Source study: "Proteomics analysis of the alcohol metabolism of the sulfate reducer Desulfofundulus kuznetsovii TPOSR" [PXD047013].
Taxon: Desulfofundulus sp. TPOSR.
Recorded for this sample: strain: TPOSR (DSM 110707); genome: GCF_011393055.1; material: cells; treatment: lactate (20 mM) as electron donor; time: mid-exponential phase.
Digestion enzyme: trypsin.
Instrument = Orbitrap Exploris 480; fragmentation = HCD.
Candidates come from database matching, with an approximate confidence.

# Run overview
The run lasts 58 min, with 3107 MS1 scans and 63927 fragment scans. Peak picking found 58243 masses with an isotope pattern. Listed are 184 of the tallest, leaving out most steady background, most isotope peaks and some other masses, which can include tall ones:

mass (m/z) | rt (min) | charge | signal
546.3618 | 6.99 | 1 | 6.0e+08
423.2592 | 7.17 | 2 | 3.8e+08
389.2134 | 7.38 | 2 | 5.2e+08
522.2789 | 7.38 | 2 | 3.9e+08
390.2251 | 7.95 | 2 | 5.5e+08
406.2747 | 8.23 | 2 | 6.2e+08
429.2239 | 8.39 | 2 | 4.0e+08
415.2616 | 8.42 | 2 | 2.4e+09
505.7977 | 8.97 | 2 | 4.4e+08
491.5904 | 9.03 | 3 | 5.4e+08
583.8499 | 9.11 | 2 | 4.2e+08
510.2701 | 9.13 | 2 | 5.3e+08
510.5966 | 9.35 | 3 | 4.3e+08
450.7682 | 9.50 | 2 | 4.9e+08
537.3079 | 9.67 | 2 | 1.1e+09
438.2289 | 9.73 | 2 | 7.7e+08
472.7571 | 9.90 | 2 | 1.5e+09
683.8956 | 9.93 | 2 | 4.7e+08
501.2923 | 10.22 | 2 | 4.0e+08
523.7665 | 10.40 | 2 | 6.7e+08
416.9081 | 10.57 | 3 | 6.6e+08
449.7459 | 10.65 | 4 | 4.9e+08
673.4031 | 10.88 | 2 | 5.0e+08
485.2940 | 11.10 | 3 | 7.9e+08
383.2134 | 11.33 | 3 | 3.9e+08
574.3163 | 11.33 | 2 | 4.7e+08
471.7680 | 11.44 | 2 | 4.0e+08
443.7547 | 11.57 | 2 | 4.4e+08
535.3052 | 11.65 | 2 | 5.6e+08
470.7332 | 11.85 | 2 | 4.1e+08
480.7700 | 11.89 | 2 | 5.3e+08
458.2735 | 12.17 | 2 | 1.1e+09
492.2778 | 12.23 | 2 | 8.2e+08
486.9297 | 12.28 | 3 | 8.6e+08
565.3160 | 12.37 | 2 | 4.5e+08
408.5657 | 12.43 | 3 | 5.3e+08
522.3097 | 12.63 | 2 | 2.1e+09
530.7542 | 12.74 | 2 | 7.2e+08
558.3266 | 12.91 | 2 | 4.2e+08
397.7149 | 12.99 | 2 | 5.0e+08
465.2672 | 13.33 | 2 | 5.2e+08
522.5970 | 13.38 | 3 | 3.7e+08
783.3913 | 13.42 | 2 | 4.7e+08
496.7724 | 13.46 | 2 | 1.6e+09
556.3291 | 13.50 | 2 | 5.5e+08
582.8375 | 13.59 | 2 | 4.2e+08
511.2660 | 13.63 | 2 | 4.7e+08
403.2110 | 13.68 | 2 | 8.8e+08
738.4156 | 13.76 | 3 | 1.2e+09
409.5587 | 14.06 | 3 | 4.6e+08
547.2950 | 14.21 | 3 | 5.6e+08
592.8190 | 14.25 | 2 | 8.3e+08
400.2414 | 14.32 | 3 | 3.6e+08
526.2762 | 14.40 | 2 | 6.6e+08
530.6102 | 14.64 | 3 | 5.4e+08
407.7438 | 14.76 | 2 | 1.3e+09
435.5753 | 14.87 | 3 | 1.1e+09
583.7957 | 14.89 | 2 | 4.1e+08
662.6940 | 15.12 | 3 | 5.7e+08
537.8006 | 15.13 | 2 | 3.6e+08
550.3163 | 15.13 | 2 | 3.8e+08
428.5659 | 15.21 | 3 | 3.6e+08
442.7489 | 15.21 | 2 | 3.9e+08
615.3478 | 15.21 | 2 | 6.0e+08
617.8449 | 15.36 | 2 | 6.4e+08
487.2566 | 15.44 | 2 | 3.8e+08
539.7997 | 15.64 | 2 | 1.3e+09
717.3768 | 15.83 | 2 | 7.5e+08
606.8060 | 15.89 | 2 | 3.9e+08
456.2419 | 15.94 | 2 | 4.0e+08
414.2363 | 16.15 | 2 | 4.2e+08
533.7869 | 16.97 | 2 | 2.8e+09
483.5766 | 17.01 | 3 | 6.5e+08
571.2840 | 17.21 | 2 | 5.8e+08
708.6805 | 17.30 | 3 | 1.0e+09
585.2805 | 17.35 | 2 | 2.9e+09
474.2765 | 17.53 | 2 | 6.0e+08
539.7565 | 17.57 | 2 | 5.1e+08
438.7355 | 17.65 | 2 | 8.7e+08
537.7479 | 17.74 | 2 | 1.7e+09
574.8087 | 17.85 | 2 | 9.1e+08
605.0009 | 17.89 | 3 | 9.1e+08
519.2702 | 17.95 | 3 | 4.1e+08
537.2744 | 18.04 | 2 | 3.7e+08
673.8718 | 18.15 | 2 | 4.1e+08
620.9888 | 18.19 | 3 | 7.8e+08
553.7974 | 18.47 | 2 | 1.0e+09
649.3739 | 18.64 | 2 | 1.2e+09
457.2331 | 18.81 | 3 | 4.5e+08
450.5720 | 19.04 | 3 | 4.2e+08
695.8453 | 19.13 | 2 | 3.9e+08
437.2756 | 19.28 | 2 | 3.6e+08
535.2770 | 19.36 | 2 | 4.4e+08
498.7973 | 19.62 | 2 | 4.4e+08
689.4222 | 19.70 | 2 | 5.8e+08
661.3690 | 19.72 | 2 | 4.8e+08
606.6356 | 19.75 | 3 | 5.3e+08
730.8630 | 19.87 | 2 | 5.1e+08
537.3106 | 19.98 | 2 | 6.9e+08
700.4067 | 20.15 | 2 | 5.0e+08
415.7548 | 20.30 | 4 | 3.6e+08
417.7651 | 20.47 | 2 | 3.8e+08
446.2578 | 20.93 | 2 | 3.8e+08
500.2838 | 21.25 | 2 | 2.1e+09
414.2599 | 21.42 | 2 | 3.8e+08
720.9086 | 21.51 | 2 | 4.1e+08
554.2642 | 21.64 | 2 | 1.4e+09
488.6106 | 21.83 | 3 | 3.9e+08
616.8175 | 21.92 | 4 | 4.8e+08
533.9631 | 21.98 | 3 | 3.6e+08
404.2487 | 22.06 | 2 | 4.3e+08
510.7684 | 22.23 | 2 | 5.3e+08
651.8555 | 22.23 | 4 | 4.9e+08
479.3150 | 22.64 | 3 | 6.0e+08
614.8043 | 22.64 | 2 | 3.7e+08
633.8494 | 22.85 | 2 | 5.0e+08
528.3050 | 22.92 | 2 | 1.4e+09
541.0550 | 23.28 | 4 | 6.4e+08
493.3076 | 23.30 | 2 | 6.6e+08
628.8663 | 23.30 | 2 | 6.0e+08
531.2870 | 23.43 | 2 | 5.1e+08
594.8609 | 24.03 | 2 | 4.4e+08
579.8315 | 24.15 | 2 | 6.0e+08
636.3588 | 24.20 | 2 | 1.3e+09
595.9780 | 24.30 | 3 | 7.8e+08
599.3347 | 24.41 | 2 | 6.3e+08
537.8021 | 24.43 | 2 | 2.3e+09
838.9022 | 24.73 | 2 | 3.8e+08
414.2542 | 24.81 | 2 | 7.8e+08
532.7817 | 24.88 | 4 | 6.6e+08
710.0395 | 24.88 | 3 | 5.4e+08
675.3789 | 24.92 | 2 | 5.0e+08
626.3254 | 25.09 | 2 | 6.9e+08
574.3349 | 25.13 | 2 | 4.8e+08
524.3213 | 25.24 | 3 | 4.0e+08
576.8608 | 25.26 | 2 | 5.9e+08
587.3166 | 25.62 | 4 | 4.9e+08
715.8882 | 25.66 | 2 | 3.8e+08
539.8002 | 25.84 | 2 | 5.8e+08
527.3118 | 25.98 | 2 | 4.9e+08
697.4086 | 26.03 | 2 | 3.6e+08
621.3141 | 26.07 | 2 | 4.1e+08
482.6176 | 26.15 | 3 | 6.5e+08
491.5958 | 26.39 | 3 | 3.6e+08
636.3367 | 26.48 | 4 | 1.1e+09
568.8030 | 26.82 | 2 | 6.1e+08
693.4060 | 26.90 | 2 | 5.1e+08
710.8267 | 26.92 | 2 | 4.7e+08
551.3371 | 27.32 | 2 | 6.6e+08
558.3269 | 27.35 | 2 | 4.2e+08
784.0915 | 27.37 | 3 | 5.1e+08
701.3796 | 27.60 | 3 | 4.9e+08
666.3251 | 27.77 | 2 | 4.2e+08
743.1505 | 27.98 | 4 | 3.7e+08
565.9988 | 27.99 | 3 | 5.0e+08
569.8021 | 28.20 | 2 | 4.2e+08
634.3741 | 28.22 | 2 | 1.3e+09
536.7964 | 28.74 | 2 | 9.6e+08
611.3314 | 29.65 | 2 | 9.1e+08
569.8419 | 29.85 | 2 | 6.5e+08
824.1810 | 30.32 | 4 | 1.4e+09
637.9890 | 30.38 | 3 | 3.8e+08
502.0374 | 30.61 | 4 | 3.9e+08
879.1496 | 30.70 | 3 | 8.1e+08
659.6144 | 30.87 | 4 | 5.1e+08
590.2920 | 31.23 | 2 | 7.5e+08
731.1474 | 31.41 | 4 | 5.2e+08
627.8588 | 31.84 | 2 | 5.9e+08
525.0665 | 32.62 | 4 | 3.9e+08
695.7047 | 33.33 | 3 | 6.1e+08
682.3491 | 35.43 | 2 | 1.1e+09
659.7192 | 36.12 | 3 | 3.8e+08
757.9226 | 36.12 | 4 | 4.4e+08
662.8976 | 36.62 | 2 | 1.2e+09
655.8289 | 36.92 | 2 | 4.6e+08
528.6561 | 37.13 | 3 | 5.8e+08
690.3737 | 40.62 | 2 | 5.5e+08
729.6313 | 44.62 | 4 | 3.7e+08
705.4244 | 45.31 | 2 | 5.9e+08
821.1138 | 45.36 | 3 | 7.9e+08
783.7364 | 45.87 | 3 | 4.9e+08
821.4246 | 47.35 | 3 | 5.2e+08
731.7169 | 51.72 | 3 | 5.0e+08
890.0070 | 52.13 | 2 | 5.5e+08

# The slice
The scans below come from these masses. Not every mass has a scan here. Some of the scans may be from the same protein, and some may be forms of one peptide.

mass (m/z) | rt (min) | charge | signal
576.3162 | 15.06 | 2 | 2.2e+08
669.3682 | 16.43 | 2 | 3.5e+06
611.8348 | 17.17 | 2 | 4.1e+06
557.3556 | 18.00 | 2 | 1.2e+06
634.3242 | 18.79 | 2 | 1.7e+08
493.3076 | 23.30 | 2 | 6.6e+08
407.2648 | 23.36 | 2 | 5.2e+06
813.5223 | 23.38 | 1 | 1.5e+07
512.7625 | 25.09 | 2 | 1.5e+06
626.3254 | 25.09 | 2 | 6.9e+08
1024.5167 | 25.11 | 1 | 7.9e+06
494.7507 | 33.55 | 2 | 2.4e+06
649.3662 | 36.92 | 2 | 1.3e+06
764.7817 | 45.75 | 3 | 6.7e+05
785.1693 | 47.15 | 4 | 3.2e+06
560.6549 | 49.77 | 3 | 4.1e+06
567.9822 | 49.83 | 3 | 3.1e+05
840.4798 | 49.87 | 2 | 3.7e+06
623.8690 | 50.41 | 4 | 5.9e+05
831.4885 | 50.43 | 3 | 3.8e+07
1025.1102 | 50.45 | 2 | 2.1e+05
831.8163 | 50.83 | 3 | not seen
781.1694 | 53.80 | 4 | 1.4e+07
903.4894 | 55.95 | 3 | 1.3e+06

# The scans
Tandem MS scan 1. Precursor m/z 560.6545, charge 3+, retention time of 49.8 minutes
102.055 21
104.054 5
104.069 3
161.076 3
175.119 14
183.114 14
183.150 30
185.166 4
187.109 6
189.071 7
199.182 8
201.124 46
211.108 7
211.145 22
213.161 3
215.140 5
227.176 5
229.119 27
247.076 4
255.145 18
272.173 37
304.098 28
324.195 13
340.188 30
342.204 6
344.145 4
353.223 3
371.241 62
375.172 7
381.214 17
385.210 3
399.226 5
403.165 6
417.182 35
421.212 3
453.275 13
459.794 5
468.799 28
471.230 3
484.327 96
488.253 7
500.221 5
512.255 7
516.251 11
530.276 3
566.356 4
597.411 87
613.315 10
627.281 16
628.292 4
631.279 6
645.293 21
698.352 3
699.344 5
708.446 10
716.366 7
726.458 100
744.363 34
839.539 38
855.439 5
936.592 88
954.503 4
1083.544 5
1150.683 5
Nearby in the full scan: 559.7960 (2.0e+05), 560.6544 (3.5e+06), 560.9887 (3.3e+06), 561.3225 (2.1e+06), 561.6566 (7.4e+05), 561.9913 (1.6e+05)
Ranking: {"EVLGMDVPLELIVPR": "confident"}
From: DRTGG domain-containing protein (SAMN02745219_01242, A0A1M6EMC6, Desulfofundulus thermosubterraneus)
Peak labels: 102.055 a1, 104.054 immonium M, 161.076 int(GM-CO), 175.119 y1, 183.150 int(PL-CO), 185.166 int(VL-CO), 189.071 int(GM), 199.182 int(LI-CO), 201.124 a2, 211.108 b2-H2O, 211.145 int(PL), 213.161 int(VL), 227.176 int(LI), 229.119 b2, 247.076 int(MD), 255.145 y2-NH3, 272.173 y2, 304.098 int(GMD), 324.195 b3-H2O, 340.188 int(PLE), 342.204 b3, 371.241 y3, 381.214 b4-H2O, 399.226 b4, 403.165 int(GMDV), 417.182 int(LGMD), 453.275 int(PLEL), 459.794 y8-H2O 2+, 468.799 y8 2+, 484.327 y4, 512.255 b5-H2O, 566.356 int(PLELI), 597.411 y5, 627.281 b6-H2O, 645.293 b6, 708.446 y6-H2O, 716.366 a7, 726.458 y6, 744.363 b7, 839.539 y7, 936.592 y8, 954.503 b9, 1083.544 b10, 1150.683 y10

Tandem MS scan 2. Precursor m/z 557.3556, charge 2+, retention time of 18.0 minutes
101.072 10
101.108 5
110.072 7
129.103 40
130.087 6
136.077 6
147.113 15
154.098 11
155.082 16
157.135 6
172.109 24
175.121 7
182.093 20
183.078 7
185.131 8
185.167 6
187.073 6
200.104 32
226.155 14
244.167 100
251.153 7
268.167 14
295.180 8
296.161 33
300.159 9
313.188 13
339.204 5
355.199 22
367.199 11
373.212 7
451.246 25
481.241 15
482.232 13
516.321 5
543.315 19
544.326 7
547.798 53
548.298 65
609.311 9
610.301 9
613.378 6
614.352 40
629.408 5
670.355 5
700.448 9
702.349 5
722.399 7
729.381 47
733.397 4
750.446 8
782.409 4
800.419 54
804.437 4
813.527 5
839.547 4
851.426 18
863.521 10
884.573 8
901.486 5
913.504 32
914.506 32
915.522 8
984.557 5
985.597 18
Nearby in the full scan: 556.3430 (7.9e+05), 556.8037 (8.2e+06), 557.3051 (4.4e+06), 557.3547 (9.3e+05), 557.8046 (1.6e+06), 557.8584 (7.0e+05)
Ranking: {"KTALALGLAQK": "fairly confident"}
From: DRTGG domain-containing protein (SAMN02745219_01242, A0A1M6EMC6, Desulfofundulus thermosubterraneus)
Peak labels: 101.072 immonium Q, 101.108 a1, 129.103 y1-H2O, 130.087 y1-NH3, 147.113 y1, 516.321 y5, 629.408 y6, 700.448 y7, 813.527 y8, 839.547 b9, 884.573 y9, 985.597 y10

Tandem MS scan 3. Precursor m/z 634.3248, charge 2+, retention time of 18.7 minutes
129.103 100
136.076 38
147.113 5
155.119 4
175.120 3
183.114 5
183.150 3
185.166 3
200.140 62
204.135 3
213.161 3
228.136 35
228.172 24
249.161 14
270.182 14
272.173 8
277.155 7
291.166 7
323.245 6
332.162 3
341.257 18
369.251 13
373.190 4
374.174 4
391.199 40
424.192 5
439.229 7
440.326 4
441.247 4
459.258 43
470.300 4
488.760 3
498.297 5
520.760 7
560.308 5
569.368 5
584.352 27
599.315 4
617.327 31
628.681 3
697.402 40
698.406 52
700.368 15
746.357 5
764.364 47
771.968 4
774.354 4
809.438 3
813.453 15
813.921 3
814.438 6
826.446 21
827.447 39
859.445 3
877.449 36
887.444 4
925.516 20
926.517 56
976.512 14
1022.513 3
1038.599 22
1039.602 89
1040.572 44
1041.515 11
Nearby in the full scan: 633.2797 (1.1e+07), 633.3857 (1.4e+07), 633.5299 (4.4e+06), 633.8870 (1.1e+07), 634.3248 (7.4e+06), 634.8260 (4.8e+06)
Ranking: {"NLYIM[Oxidation]GTPASGK": "confident"}
From: DRTGG domain-containing protein (SAMN02745219_01242, A0A1M6EMC6, Desulfofundulus thermosubterraneus)
Peak labels: 129.103 y1-H2O, 136.076 immonium Y, 147.113 y1, 200.140 a2, 204.135 y2, 228.136 b2, 291.166 y3, 373.190 b3-H2O, 374.174 b3-NH3, 391.199 b3, 424.192 int(YIM[Oxidation]), 439.229 y9 2+, 441.247 y5-H2O, 459.258 y5, 488.760 y10-CH4SO 2+, 520.760 y10 2+, 560.308 y6, 599.315 y7-H2O, 617.327 y7, 700.368 y8-CH4SO, 746.357 y8-H2O, 764.364 y8, 813.453 y9-CH4SO, 859.445 y9-H2O, 877.449 y9, 976.512 y10-CH4SO
Probably mixed in: VKLVEPNTIPR, charge 2, m/z 633.39; its peaks: 175.120 y1, 228.172 b2, 272.173 y2, 341.257 b3, 440.326 b4, 569.368 b5, 697.402 y6, 826.446 y7, 925.516 y8, 1038.599 y9

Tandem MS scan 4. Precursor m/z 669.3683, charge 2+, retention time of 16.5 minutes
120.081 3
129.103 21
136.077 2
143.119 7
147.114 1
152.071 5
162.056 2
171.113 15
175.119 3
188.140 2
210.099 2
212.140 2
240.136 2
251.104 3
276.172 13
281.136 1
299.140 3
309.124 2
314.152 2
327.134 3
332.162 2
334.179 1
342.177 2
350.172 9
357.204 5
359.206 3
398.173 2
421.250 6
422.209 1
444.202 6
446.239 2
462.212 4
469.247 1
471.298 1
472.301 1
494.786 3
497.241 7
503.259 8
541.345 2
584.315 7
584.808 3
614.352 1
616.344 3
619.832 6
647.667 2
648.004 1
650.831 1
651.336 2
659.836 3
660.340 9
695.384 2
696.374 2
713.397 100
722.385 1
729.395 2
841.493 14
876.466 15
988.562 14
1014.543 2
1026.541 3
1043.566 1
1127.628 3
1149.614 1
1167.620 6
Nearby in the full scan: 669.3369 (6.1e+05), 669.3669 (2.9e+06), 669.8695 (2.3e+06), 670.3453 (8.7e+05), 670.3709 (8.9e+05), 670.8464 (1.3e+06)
Ranking: no reliable match

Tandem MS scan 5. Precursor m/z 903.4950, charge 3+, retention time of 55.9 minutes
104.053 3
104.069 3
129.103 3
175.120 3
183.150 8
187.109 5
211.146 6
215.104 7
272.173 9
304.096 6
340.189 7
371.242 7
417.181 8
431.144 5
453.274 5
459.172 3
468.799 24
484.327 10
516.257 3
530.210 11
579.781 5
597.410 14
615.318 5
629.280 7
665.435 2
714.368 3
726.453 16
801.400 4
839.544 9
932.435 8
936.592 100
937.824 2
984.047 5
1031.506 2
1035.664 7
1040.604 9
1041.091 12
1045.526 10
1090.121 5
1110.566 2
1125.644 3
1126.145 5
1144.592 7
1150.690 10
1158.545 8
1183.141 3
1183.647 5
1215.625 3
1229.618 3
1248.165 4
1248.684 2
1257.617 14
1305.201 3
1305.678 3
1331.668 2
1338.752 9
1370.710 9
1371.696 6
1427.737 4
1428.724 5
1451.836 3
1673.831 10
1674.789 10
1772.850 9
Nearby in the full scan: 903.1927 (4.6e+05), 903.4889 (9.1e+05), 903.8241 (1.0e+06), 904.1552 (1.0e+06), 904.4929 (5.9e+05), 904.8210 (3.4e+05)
Ranking: no confident match

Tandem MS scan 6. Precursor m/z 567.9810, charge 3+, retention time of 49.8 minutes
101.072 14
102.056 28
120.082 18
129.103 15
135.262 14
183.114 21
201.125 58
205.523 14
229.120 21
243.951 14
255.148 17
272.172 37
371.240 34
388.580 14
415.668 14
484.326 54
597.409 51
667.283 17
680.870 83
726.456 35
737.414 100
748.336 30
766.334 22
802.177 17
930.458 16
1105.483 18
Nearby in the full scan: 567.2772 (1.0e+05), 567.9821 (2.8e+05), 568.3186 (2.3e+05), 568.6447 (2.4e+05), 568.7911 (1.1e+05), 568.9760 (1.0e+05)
Compared with scan 1, this peptide measures about 21.98 Da heavier. The peaks in common include scan 1's b2, y2, y3, y4, y5 and y6. Shifted by that mass: scan 1's b6 to 667.283, b7 to 766.334.
Ranking: {"EVLGMDVPLELIVPR with a sodium ion in place of a proton (+21.982 Da) (unlocalised)": "fairly confident"}
From: DRTGG domain-containing protein (SAMN02745219_01242, A0A1M6EMC6, Desulfofundulus thermosubterraneus)
Peak labels: 102.056 a1, 201.125 a2, 229.120 b2, 255.148 y2-NH3, 272.172 y2, 371.240 y3, 484.326 y4, 597.409 y5, 667.283 b6, 680.870 y12 2+, 726.456 y6, 737.414 y13 2+, 748.336 b7-H2O, 766.334 b7

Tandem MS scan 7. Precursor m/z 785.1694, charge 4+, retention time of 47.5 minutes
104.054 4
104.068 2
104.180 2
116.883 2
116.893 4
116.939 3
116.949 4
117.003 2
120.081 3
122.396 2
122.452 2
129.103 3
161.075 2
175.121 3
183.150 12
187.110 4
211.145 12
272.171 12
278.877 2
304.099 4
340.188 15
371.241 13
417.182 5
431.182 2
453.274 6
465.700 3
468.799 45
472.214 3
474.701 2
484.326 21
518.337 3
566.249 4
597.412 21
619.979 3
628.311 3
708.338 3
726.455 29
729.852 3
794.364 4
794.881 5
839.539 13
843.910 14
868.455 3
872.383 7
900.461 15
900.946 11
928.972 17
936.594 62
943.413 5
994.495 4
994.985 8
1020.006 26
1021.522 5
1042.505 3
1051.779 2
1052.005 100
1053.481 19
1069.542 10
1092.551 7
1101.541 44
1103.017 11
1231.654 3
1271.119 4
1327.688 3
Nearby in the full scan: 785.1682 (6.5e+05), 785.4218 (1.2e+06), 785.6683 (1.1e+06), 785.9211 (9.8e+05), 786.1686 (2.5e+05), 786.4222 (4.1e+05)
Ranking: unassigned

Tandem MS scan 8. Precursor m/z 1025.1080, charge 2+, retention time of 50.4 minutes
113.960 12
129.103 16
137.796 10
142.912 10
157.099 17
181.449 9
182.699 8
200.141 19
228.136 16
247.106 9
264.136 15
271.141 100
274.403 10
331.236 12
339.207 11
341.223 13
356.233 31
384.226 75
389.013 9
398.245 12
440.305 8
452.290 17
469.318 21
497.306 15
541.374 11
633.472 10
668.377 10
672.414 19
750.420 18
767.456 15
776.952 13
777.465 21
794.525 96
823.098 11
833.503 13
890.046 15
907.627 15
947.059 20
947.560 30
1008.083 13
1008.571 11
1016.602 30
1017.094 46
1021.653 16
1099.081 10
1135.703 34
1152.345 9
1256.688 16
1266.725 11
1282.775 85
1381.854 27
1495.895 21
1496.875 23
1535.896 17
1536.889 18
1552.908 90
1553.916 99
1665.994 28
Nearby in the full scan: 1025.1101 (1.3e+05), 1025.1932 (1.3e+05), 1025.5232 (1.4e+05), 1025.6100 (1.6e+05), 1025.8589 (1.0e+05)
Ranking: {"GVNLLGNVFNNIPRPLLAK": "confident"}
From: DRTGG domain-containing protein (SAMN02745219_01242, A0A1M6EMC6, Desulfofundulus thermosubterraneus)
Peak labels: 129.103 a2, 157.099 b2, 200.141 y2-H2O, 228.136 int(NL), 271.141 b3, 331.236 y3, 341.223 int(NLL), 356.233 a4, 384.226 b4, 398.245 int(NLLG), 469.318 a5, 497.306 b5, 541.374 y5, 668.377 b7, 750.420 b8-NH3, 767.456 b8, 776.952 y14 2+, 794.525 y7, 833.503 y15 2+, 890.046 y16 2+, 907.627 y8, 947.059 y17 2+, 947.560 y17 2+ iso1, 1016.602 parent-NH3 2+, 1021.653 y9, 1135.703 y10, 1282.775 y11, 1381.854 y12, 1495.895 y13, 1535.896 y14-NH3, 1536.889 y14-NH3 iso1, 1552.908 y14, 1553.916 y14 iso1, 1665.994 y15

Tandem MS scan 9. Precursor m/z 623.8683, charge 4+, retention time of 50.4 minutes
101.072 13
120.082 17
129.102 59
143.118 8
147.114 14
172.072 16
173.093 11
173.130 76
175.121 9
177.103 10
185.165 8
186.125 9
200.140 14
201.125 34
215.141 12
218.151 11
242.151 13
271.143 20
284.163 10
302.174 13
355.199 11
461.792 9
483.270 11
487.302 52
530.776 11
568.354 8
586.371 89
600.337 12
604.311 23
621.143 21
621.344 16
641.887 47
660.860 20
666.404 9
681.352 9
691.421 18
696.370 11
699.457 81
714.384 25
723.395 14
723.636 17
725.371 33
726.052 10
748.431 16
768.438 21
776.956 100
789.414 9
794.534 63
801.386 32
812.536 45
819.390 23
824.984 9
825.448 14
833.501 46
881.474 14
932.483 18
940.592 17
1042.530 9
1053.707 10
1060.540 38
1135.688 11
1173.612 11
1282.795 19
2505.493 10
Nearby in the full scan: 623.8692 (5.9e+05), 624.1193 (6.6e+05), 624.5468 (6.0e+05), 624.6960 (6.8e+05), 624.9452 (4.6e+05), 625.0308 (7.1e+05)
Relative to scan 8, the neutral mass is about 443.24 Da heavier. Recurring here: scan 8's y7, y10, y14 2+ and y15 2+. Moved by the same mass: that scan's b2 to 600.337 (b7 here), b3 to 714.384 (b8 here).
Ranking: {"SLTAAGVNLLGNVFNNIPRPLLAK": "confident"}
From: DRTGG domain-containing protein (SAMN02745219_01242, A0A1M6EMC6, Desulfofundulus thermosubterraneus)
Peak labels: 120.082 immonium F, 129.102 y1-H2O, 147.114 y1, 173.130 a2, 200.140 y2-H2O, 201.125 b2, 218.151 y2, 271.143 int(GVN), 284.163 b3-H2O, 302.174 b3, 355.199 b4-H2O, 568.354 y10 2+, 600.337 b7, 641.887 y11 2+, 691.421 y12 2+, 696.370 b8-H2O, 714.384 b8, 768.438 y14-NH3 2+, 776.956 y14 2+, 794.534 y7, 824.984 y15-NH3 2+, 833.501 y15 2+, 1135.688 y10
Probably mixed in: ELDKDAFLQILVAQLR, charge 3, m/z 624.70; its peaks: 175.121 y1, 487.302 y4, 586.371 y5, 699.457 y6, 812.536 y7, 819.390 b7, 932.483 b8, 1060.540 b9

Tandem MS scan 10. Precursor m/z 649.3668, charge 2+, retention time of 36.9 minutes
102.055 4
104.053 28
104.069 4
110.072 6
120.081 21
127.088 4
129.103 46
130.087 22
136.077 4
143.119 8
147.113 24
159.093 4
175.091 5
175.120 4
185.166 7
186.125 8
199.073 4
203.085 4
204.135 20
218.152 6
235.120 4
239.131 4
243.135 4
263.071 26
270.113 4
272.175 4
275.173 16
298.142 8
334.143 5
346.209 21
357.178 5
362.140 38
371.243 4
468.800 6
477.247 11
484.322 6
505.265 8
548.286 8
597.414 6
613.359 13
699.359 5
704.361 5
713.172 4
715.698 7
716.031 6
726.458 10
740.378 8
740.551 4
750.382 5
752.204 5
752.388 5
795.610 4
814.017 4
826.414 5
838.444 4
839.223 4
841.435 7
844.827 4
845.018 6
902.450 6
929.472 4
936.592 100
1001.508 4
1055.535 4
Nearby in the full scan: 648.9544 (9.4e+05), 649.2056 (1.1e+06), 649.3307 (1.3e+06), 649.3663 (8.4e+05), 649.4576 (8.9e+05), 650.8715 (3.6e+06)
Relative to scan 1, this peptide measures about 382.22 Da lighter. Shared peaks include that scan's y1, y2, y3, y4, y5, y6, y8 and y8 2+. Moved by the same mass: scan 1's b6 to 263.071 (b2 here), b7 to 362.140 (b3 here).
Ranking: {"M[Oxidation]DVPLELIVPR": "confident"}
From: DRTGG domain-containing protein (SAMN02745219_01242, A0A1M6EMC6, Desulfofundulus thermosubterraneus)
Peak labels: 102.055 immonium E, 104.053 immonium M, 175.120 y1, 199.073 b2-CH4SO, 263.071 b2, 272.175 y2, 298.142 b3-CH4SO, 334.143 a3, 362.140 b3, 371.243 y3, 468.800 y8 2+, 484.322 y4, 597.414 y5, 726.458 y6, 936.592 y8

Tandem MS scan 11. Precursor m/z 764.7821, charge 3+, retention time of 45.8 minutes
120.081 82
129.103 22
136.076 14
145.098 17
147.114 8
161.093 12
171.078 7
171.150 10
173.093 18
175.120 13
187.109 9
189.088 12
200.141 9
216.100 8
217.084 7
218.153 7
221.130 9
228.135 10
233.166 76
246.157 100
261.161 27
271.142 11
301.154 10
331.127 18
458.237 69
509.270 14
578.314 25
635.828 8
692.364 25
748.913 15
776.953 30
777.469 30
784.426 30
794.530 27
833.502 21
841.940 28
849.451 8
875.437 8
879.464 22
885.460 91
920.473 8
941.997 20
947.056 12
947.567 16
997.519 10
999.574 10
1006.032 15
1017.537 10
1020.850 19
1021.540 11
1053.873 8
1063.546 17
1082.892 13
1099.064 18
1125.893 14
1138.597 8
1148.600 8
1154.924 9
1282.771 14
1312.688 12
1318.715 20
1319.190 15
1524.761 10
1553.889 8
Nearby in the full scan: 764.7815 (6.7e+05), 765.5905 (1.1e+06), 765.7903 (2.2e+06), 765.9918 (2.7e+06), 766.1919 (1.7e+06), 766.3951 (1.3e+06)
Compared with scan 9, the neutral mass is about 200.12 Da lighter. The peaks in common include scan 9's y1, y2, y7, y14 2+ and y15 2+.
Ranking: {"TAAGVNLLGNVFNNIPRPLLAK": "fairly confident"}
From: DRTGG domain-containing protein (SAMN02745219_01242, A0A1M6EMC6, Desulfofundulus thermosubterraneus)
Peak labels: 120.081 immonium F, 129.103 y1-H2O, 145.098 a2, 147.114 y1, 173.093 b2, 200.141 y2-H2O, 218.153 y2, 301.154 b4, 776.953 y14 2+, 794.530 y7, 833.502 y15 2+, 947.056 y17 2+, 1282.771 y11

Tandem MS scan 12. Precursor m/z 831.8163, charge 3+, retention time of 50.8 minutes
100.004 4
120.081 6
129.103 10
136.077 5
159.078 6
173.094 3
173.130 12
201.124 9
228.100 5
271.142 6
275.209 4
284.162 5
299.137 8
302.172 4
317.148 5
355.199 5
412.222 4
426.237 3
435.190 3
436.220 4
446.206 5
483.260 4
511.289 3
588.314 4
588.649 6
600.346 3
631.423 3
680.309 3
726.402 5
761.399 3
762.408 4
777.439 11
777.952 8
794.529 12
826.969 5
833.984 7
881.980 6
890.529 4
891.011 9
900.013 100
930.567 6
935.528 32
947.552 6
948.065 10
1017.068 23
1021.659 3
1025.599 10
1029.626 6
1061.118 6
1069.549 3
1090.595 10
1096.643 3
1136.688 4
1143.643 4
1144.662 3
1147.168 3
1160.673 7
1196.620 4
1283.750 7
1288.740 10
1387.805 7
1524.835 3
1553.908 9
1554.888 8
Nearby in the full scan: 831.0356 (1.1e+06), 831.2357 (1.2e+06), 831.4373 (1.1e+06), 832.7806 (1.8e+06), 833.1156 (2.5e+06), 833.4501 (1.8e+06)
Relative to scan 9, the neutral mass is about 0.98 Da heavier. Recurring here: scan 9's b2, b3, b7 and y7. Moved by the same mass, divided by the ion's charge: that scan's y10 to 1136.688, y14 2+ to 777.439, y15 2+ to 833.984.
Ranking: {"SLTAAGVNLLGNVFN[Deamidated]NIPRPLLAK": "fairly confident"}
From: DRTGG domain-containing protein (SAMN02745219_01242, A0A1M6EMC6, Desulfofundulus thermosubterraneus)
Peak labels: 120.081 immonium F, 129.103 y1-H2O, 173.130 a2, 201.124 b2, 271.142 int(GVN), 284.162 b3-H2O, 302.172 b3, 355.199 b4-H2O, 426.237 b5-H2O, 483.260 b6-H2O, 600.346 b7, 777.439 y14 2+, 794.529 y7, 833.984 y15 2+, 890.529 y16 2+, 947.552 y17 2+, 1021.659 y9, 1025.599 y19 2+, 1061.118 y20 2+, 1096.643 y21 2+, 1136.688 y10, 1147.168 y22 2+, 1283.750 y11, 1553.908 y14

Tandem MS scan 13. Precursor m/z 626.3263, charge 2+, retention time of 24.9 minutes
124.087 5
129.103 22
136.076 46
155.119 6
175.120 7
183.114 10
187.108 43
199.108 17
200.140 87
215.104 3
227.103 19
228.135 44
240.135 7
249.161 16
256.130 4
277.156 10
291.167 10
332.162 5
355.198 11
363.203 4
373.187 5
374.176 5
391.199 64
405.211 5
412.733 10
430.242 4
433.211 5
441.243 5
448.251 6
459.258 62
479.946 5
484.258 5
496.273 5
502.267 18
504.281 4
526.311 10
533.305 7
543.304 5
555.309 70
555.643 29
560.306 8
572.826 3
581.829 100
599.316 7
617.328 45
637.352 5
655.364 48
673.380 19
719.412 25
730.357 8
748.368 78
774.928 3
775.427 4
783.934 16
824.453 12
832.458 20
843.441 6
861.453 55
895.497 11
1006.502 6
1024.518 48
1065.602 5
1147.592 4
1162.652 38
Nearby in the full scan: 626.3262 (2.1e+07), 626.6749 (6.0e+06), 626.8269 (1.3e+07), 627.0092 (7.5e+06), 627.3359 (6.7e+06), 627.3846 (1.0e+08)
Relative to scan 3, this peptide measures about 16.00 Da lighter. The peaks in common include that scan's b2, b3, y3, y5, y6 and y7. Shifted by that mass: scan 3's y8 to 748.368, y9 to 861.453.
Ranking: {"NLYIMGTPASGK": "confident"}
From: DRTGG domain-containing protein (SAMN02745219_01242, A0A1M6EMC6, Desulfofundulus thermosubterraneus)
Peak labels: 129.103 y1-H2O, 136.076 immonium Y, 187.108 y2-NH3, 199.108 int(TP), 200.140 a2, 228.135 b2, 249.161 int(LY-CO), 256.130 int(GTP), 277.156 int(LY), 291.167 y3, 363.203 a3, 373.187 b3-H2O, 374.176 b3-NH3, 391.199 b3, 441.243 y5-H2O, 459.258 y5, 504.281 b4, 560.306 y6, 599.316 y7-H2O, 617.328 y7, 730.357 y8-H2O, 748.368 y8, 843.441 y9-H2O, 861.453 y9, 1006.502 y10-H2O, 1024.518 y10

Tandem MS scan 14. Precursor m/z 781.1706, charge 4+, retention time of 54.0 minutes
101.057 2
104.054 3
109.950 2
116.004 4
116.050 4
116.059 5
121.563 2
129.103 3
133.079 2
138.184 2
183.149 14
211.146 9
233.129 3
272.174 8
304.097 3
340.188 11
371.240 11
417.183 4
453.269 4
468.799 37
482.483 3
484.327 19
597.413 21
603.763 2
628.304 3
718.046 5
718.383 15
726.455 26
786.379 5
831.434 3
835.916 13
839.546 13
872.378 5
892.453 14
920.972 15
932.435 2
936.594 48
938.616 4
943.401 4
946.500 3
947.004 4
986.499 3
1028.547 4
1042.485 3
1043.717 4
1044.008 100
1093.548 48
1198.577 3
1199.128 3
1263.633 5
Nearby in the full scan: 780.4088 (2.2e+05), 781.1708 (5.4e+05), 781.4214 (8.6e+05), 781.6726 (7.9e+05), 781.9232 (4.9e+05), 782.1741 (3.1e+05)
Ranking: none found

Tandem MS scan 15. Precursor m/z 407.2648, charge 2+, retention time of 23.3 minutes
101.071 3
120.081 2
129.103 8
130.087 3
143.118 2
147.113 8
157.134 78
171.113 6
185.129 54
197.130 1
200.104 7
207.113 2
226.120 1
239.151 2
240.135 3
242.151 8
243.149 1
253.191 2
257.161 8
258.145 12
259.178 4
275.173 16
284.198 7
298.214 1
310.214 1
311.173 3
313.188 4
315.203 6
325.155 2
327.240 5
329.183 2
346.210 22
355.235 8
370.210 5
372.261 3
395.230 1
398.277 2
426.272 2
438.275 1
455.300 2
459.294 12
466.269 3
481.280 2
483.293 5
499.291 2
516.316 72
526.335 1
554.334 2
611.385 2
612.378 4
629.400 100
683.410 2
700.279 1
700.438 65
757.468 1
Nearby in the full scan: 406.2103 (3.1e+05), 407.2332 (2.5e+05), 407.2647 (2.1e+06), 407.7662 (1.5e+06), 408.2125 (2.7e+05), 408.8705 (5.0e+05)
Relative to scan 2, this peptide measures about 300.18 Da lighter. Shared peaks include scan 2's y1, y5, y6 and y7.
Ranking: {"LALGLAQK": "confident"}
From: DRTGG domain-containing protein (SAMN02745219_01242, A0A1M6EMC6, Desulfofundulus thermosubterraneus)
Peak labels: 101.071 immonium Q, 129.103 y1-H2O, 130.087 y1-NH3, 143.118 int(LG-CO), 147.113 y1, 157.134 a2, 171.113 int(LG), 185.129 b2, 200.104 int(AQ), 242.151 int(ALG), 257.161 y2-H2O, 258.145 y2-NH3, 275.173 y2, 284.198 int(LGL), 298.214 b3, 313.188 int(LAQ), 315.203 y6 2+, 327.240 a4, 329.183 y3-NH3, 346.210 y3, 355.235 b4, 370.210 int(GLAQ), 459.294 y4, 499.291 y5-NH3, 516.316 y5, 612.378 y6-NH3, 629.400 y6, 683.410 y7-NH3, 700.438 y7

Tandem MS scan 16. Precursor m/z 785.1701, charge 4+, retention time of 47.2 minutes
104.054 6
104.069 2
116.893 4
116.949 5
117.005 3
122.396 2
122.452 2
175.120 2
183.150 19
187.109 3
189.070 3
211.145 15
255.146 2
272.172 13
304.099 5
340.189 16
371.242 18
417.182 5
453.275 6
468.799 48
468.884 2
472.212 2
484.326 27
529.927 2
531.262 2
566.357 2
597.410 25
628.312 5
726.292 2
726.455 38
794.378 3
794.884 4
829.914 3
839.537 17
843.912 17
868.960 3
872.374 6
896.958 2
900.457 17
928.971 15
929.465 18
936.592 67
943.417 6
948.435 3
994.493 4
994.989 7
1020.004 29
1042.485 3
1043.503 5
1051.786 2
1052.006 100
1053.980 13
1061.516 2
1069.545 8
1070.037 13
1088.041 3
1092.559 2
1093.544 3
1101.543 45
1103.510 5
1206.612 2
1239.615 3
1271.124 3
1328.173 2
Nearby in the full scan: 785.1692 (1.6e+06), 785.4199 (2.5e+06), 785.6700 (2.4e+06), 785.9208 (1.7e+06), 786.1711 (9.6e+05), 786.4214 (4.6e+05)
Ranking: none found

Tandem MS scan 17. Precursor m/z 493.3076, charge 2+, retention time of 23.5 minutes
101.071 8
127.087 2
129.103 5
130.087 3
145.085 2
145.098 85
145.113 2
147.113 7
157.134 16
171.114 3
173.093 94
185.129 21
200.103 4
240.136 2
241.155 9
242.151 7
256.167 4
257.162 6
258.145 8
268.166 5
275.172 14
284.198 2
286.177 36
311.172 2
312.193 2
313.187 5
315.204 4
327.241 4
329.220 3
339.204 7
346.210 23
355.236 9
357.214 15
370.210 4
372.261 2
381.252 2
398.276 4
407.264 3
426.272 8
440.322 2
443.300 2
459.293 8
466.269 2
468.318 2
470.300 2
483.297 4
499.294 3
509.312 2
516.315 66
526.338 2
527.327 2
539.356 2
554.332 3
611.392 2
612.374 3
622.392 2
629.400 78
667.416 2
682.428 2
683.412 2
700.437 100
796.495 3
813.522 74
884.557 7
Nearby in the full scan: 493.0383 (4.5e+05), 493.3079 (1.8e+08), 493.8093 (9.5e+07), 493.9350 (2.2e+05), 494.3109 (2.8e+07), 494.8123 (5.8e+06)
Against scan 2, this peptide measures about 128.10 Da lighter. Shared peaks include scan 2's y1, y5, y6, y7, y8 and y9.
Ranking: {"TALALGLAQK": "confident"}
From: DRTGG domain-containing protein (SAMN02745219_01242, A0A1M6EMC6, Desulfofundulus thermosubterraneus)
Peak labels: 101.071 immonium Q, 129.103 y1-H2O, 130.087 y1-NH3, 145.098 a2, 147.113 y1, 157.134 int(AL-CO), 171.114 int(LG), 173.093 b2, 185.129 int(AL), 200.103 int(AQ), 242.151 int(ALG), 256.167 int(ALA), 257.162 y2-H2O, 258.145 y2-NH3, 268.166 b3-H2O, 275.172 y2, 284.198 int(LGL), 286.177 b3, 313.187 int(LAQ), 315.204 y6 2+, 329.220 a4, 339.204 b4-H2O, 346.210 y3, 355.236 int(LALG), 357.214 b4, 370.210 int(GLAQ), 407.264 y8 2+, 459.293 y4, 470.300 b5, 499.294 y5-NH3, 509.312 b6-H2O, 516.315 y5, 612.374 y6-NH3, 622.392 b7-H2O, 629.400 y6, 683.412 y7-NH3, 700.437 y7, 796.495 y8-NH3, 813.522 y8, 884.557 y9

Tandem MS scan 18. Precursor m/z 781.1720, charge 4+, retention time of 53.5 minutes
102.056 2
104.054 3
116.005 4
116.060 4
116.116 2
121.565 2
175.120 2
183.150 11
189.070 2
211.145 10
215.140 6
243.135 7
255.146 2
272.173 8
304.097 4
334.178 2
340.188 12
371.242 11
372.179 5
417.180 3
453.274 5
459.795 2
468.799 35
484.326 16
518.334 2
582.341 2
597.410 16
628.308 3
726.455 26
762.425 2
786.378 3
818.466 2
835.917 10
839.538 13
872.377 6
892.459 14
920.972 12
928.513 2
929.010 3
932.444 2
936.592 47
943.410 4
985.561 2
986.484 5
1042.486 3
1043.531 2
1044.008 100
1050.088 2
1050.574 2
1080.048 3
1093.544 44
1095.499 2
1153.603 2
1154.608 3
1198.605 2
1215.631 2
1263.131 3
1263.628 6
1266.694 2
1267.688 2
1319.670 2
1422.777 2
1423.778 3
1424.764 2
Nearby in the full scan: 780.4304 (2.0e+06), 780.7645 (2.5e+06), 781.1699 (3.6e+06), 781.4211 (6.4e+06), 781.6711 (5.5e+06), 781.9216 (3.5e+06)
Ranking: unassigned

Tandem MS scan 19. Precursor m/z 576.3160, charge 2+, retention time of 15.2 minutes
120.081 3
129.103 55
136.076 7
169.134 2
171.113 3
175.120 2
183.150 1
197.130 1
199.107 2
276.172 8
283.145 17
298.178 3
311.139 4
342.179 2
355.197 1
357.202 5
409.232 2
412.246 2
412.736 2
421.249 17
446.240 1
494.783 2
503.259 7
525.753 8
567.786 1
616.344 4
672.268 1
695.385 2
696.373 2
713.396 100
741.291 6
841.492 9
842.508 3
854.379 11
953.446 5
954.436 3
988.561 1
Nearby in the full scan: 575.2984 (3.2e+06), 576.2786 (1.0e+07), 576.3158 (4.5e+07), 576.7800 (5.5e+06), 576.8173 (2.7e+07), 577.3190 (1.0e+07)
Ranking: {"YFKPIGSPSR": "confident"}
From: DRTGG domain-containing protein (SAMN02745219_01242, A0A1M6EMC6, Desulfofundulus thermosubterraneus)
Peak labels: 120.081 immonium F, 136.076 immonium Y, 171.113 int(IG), 175.120 y1, 276.172 int(FK), 283.145 a2, 311.139 b2, 342.179 y3-NH3, 355.197 int(PIGS), 357.202 y7 2+, 412.246 y8-H2O 2+, 412.736 y8-NH3 2+, 421.249 y8 2+, 446.240 y4, 494.783 y9 2+, 503.259 y5, 616.344 y6, 695.385 y7-H2O, 696.373 y7-NH3, 713.396 y7, 841.492 y8, 988.561 y9

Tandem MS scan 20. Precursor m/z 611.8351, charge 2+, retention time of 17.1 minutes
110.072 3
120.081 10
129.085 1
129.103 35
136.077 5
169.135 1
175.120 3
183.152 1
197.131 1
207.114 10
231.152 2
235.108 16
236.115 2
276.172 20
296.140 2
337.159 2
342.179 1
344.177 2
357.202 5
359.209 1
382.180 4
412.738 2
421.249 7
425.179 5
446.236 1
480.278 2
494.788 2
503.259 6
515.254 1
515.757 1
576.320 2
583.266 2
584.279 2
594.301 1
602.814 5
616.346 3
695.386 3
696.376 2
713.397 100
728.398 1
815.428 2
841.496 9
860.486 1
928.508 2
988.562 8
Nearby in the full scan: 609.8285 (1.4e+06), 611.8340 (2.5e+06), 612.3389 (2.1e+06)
Compared with scan 19, the neutral mass is about 71.04 Da heavier. Shared peaks include that scan's y5, y6, y7, y7 2+, y8, y8 2+, y9 and y9 2+. Moved by the same mass: that scan's b2 to 382.180 (b3 here).
Ranking: {"AYFKPIGSPSR": "confident"}
From: DRTGG domain-containing protein (SAMN02745219_01242, A0A1M6EMC6, Desulfofundulus thermosubterraneus)
Peak labels: 120.081 immonium F, 136.077 immonium Y, 175.120 y1, 207.114 a2, 235.108 b2, 276.172 int(FK), 342.179 y3-NH3, 357.202 y7 2+, 359.209 y3, 382.180 b3, 412.738 y8-NH3 2+, 421.249 y8 2+, 446.236 y4, 494.788 y9 2+, 503.259 y5, 576.320 y10 2+, 616.346 y6, 695.386 y7-H2O, 696.376 y7-NH3, 713.397 y7, 841.496 y8, 988.562 y9

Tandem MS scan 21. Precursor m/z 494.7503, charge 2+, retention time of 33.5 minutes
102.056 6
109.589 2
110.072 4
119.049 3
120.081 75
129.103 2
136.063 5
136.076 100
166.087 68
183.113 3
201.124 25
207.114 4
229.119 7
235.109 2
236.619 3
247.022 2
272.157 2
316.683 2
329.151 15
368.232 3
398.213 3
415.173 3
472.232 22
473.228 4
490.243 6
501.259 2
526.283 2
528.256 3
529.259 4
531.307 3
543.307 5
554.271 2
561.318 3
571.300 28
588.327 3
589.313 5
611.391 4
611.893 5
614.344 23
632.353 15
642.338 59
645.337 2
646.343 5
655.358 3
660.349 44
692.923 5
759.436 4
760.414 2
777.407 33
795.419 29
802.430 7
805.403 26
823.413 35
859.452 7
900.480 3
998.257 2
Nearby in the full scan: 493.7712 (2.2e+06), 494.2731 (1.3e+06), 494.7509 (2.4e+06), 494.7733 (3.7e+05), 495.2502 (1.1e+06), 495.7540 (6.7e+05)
Ranking: {"EGFRVAYF": "confident"}
From: DRTGG domain-containing protein (SAMN02745219_01242, A0A1M6EMC6, Desulfofundulus thermosubterraneus)
Peak labels: 102.056 a1, 120.081 immonium F, 136.076 immonium Y, 166.087 y1, 207.114 int(AY-CO), 235.109 int(AY), 236.619 b4-H2O 2+, 329.151 y2, 472.232 b4-H2O, 490.243 b4, 561.318 a5, 571.300 b5-H2O, 589.313 b5, 632.353 a6, 642.338 b6-H2O, 655.358 y5, 660.349 b6, 795.419 a7, 802.430 y6, 805.403 b7-H2O, 823.413 b7, 859.452 y7

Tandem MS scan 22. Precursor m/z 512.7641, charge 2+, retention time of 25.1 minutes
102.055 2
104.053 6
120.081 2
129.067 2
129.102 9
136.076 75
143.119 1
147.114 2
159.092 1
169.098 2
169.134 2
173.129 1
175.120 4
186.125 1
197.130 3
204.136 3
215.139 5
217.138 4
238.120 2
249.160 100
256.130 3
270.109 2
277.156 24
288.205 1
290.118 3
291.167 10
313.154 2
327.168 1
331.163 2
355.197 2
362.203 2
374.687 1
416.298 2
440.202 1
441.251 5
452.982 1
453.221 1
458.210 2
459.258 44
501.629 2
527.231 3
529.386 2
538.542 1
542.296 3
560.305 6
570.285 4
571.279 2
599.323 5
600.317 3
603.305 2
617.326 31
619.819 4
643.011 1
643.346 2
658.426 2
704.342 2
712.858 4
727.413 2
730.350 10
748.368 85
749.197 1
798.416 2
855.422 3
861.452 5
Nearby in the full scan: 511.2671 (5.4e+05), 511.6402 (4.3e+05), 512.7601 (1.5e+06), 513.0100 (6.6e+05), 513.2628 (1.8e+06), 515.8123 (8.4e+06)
Against scan 13, this peptide measures about 227.12 Da lighter. The two peak together, so the shorter may have broken off the longer in the ion source. The peaks in common include scan 13's y3, y5, y6, y7, y8 and y9. Moved by the same mass: scan 13's b4 to 277.156 (b2 here).
Ranking: {"YIMGTPASGK": "confident"}
From: DRTGG domain-containing protein (SAMN02745219_01242, A0A1M6EMC6, Desulfofundulus thermosubterraneus)
Peak labels: 104.053 immonium M, 129.102 y1-H2O, 136.076 immonium Y, 147.114 y1, 169.098 int(PA), 186.125 y2-H2O, 204.136 y2, 238.120 int(GTP-H2O), 249.160 a2, 256.130 int(GTP), 277.156 b2, 290.118 int(MGT), 291.167 y3, 313.154 int(PASG), 327.168 int(GTPA), 362.203 y4, 374.687 y8 2+, 441.251 y5-H2O, 459.258 y5, 542.296 y6-H2O, 560.305 y6, 599.323 y7-H2O, 617.326 y7, 730.350 y8-H2O, 748.368 y8, 861.452 y9

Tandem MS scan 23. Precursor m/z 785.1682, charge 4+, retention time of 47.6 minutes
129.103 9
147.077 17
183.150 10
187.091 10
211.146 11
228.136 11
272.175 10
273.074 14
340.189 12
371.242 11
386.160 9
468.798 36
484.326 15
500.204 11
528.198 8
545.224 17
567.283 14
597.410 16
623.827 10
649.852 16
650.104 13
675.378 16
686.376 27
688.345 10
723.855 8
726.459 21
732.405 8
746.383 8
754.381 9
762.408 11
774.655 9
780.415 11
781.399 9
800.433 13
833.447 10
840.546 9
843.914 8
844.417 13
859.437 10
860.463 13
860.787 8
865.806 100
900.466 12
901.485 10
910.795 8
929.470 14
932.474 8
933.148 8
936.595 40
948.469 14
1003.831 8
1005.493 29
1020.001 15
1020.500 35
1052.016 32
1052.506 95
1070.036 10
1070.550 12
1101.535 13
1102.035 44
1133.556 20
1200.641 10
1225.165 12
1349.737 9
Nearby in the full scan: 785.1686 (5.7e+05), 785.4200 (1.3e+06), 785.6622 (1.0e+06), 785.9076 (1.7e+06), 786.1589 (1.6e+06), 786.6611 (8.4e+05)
Ranking: {"GAERVDDD[Methyl]AVLM[Oxidation]REVLGMDVPLELIVPR": "doubtful", "GAERVD[Methyl]DDAVLM[Oxidation]REVLGMDVPLELIVPR": "doubtful", "GAERVDD[Methyl]DAVLM[Oxidation]REVLGMDVPLELIVPR": "doubtful"}
The fragments leave the site open.
From: DRTGG domain-containing protein (SAMN02745219_01242, A0A1M6EMC6, Desulfofundulus thermosubterraneus), if the peptide is right
Peak labels (best match): 272.175 y2, 340.189 int(PLE), 371.242 y3, 468.798 y8 2+, 484.326 y4, 597.410 y5, 726.459 y6, 732.405 y19 3+, 843.914 b15 2+, 844.417 b15 2+ iso1, 900.466 b16 2+, 936.595 y8, 1052.016 b19 2+, 1101.535 b20 2+

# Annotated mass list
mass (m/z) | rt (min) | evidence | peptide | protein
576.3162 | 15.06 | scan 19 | YFKPIGSPSR | DRTGG domain-containing protein (A0A1M6EMC6)
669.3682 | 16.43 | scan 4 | unassigned | -
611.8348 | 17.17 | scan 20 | AYFKPIGSPSR | DRTGG domain-containing protein (A0A1M6EMC6)
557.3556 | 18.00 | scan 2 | KTALALGLAQK | DRTGG domain-containing protein (A0A1M6EMC6)
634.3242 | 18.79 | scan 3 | NLYIM[Oxidation]GTPASGK | DRTGG domain-containing protein (A0A1M6EMC6)
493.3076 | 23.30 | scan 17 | TALALGLAQK | DRTGG domain-containing protein (A0A1M6EMC6)
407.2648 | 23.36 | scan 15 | LALGLAQK | DRTGG domain-containing protein (A0A1M6EMC6)
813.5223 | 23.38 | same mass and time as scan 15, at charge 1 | LALGLAQK | DRTGG domain-containing protein (A0A1M6EMC6)
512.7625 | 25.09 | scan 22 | YIMGTPASGK | DRTGG domain-containing protein (A0A1M6EMC6)
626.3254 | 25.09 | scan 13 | NLYIMGTPASGK | DRTGG domain-containing protein (A0A1M6EMC6)
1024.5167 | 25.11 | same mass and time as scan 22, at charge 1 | YIMGTPASGK | DRTGG domain-containing protein (A0A1M6EMC6)
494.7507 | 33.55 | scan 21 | EGFRVAYF | DRTGG domain-containing protein (A0A1M6EMC6)
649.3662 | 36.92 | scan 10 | M[Oxidation]DVPLELIVPR | DRTGG domain-containing protein (A0A1M6EMC6)
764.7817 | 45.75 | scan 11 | TAAGVNLLGNVFNNIPRPLLAK | DRTGG domain-containing protein (A0A1M6EMC6)
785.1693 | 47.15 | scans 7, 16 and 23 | GAERVDDD[Methyl]AVLM[Oxidation]REVLGMDVPLELIVPR (only a guess) | DRTGG domain-containing protein (A0A1M6EMC6), if the peptide is right
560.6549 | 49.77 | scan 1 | EVLGMDVPLELIVPR | DRTGG domain-containing protein (A0A1M6EMC6)
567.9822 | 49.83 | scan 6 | EVLGMDVPLELIVPR + a sodium ion in place of a proton (+21.982 Da) (site open) | DRTGG domain-containing protein (A0A1M6EMC6)
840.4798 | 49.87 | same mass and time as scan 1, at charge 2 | EVLGMDVPLELIVPR | DRTGG domain-containing protein (A0A1M6EMC6)
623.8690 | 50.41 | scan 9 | SLTAAGVNLLGNVFNNIPRPLLAK | DRTGG domain-containing protein (A0A1M6EMC6)
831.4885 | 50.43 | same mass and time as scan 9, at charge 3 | SLTAAGVNLLGNVFNNIPRPLLAK | DRTGG domain-containing protein (A0A1M6EMC6)
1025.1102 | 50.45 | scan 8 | GVNLLGNVFNNIPRPLLAK | DRTGG domain-containing protein (A0A1M6EMC6)
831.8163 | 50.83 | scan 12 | SLTAAGVNLLGNVFN[Deamidated]NIPRPLLAK | DRTGG domain-containing protein (A0A1M6EMC6)
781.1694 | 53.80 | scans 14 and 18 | unassigned | -
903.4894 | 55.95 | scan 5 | unassigned | -

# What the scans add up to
- Scans 1, 2, 3, 6, 8, 9, 10, 11, 12, 13, 15, 17, 19, 20, 21 and 22: 13 peptides of DRTGG domain-containing protein (SAMN02745219_01242, A0A1M6EMC6, Desulfofundulus thermosubterraneus). These scans cover residues 3-24, 28-43, 57-71 and 154-177 of its 349 residues. Scan 23 may belong here too.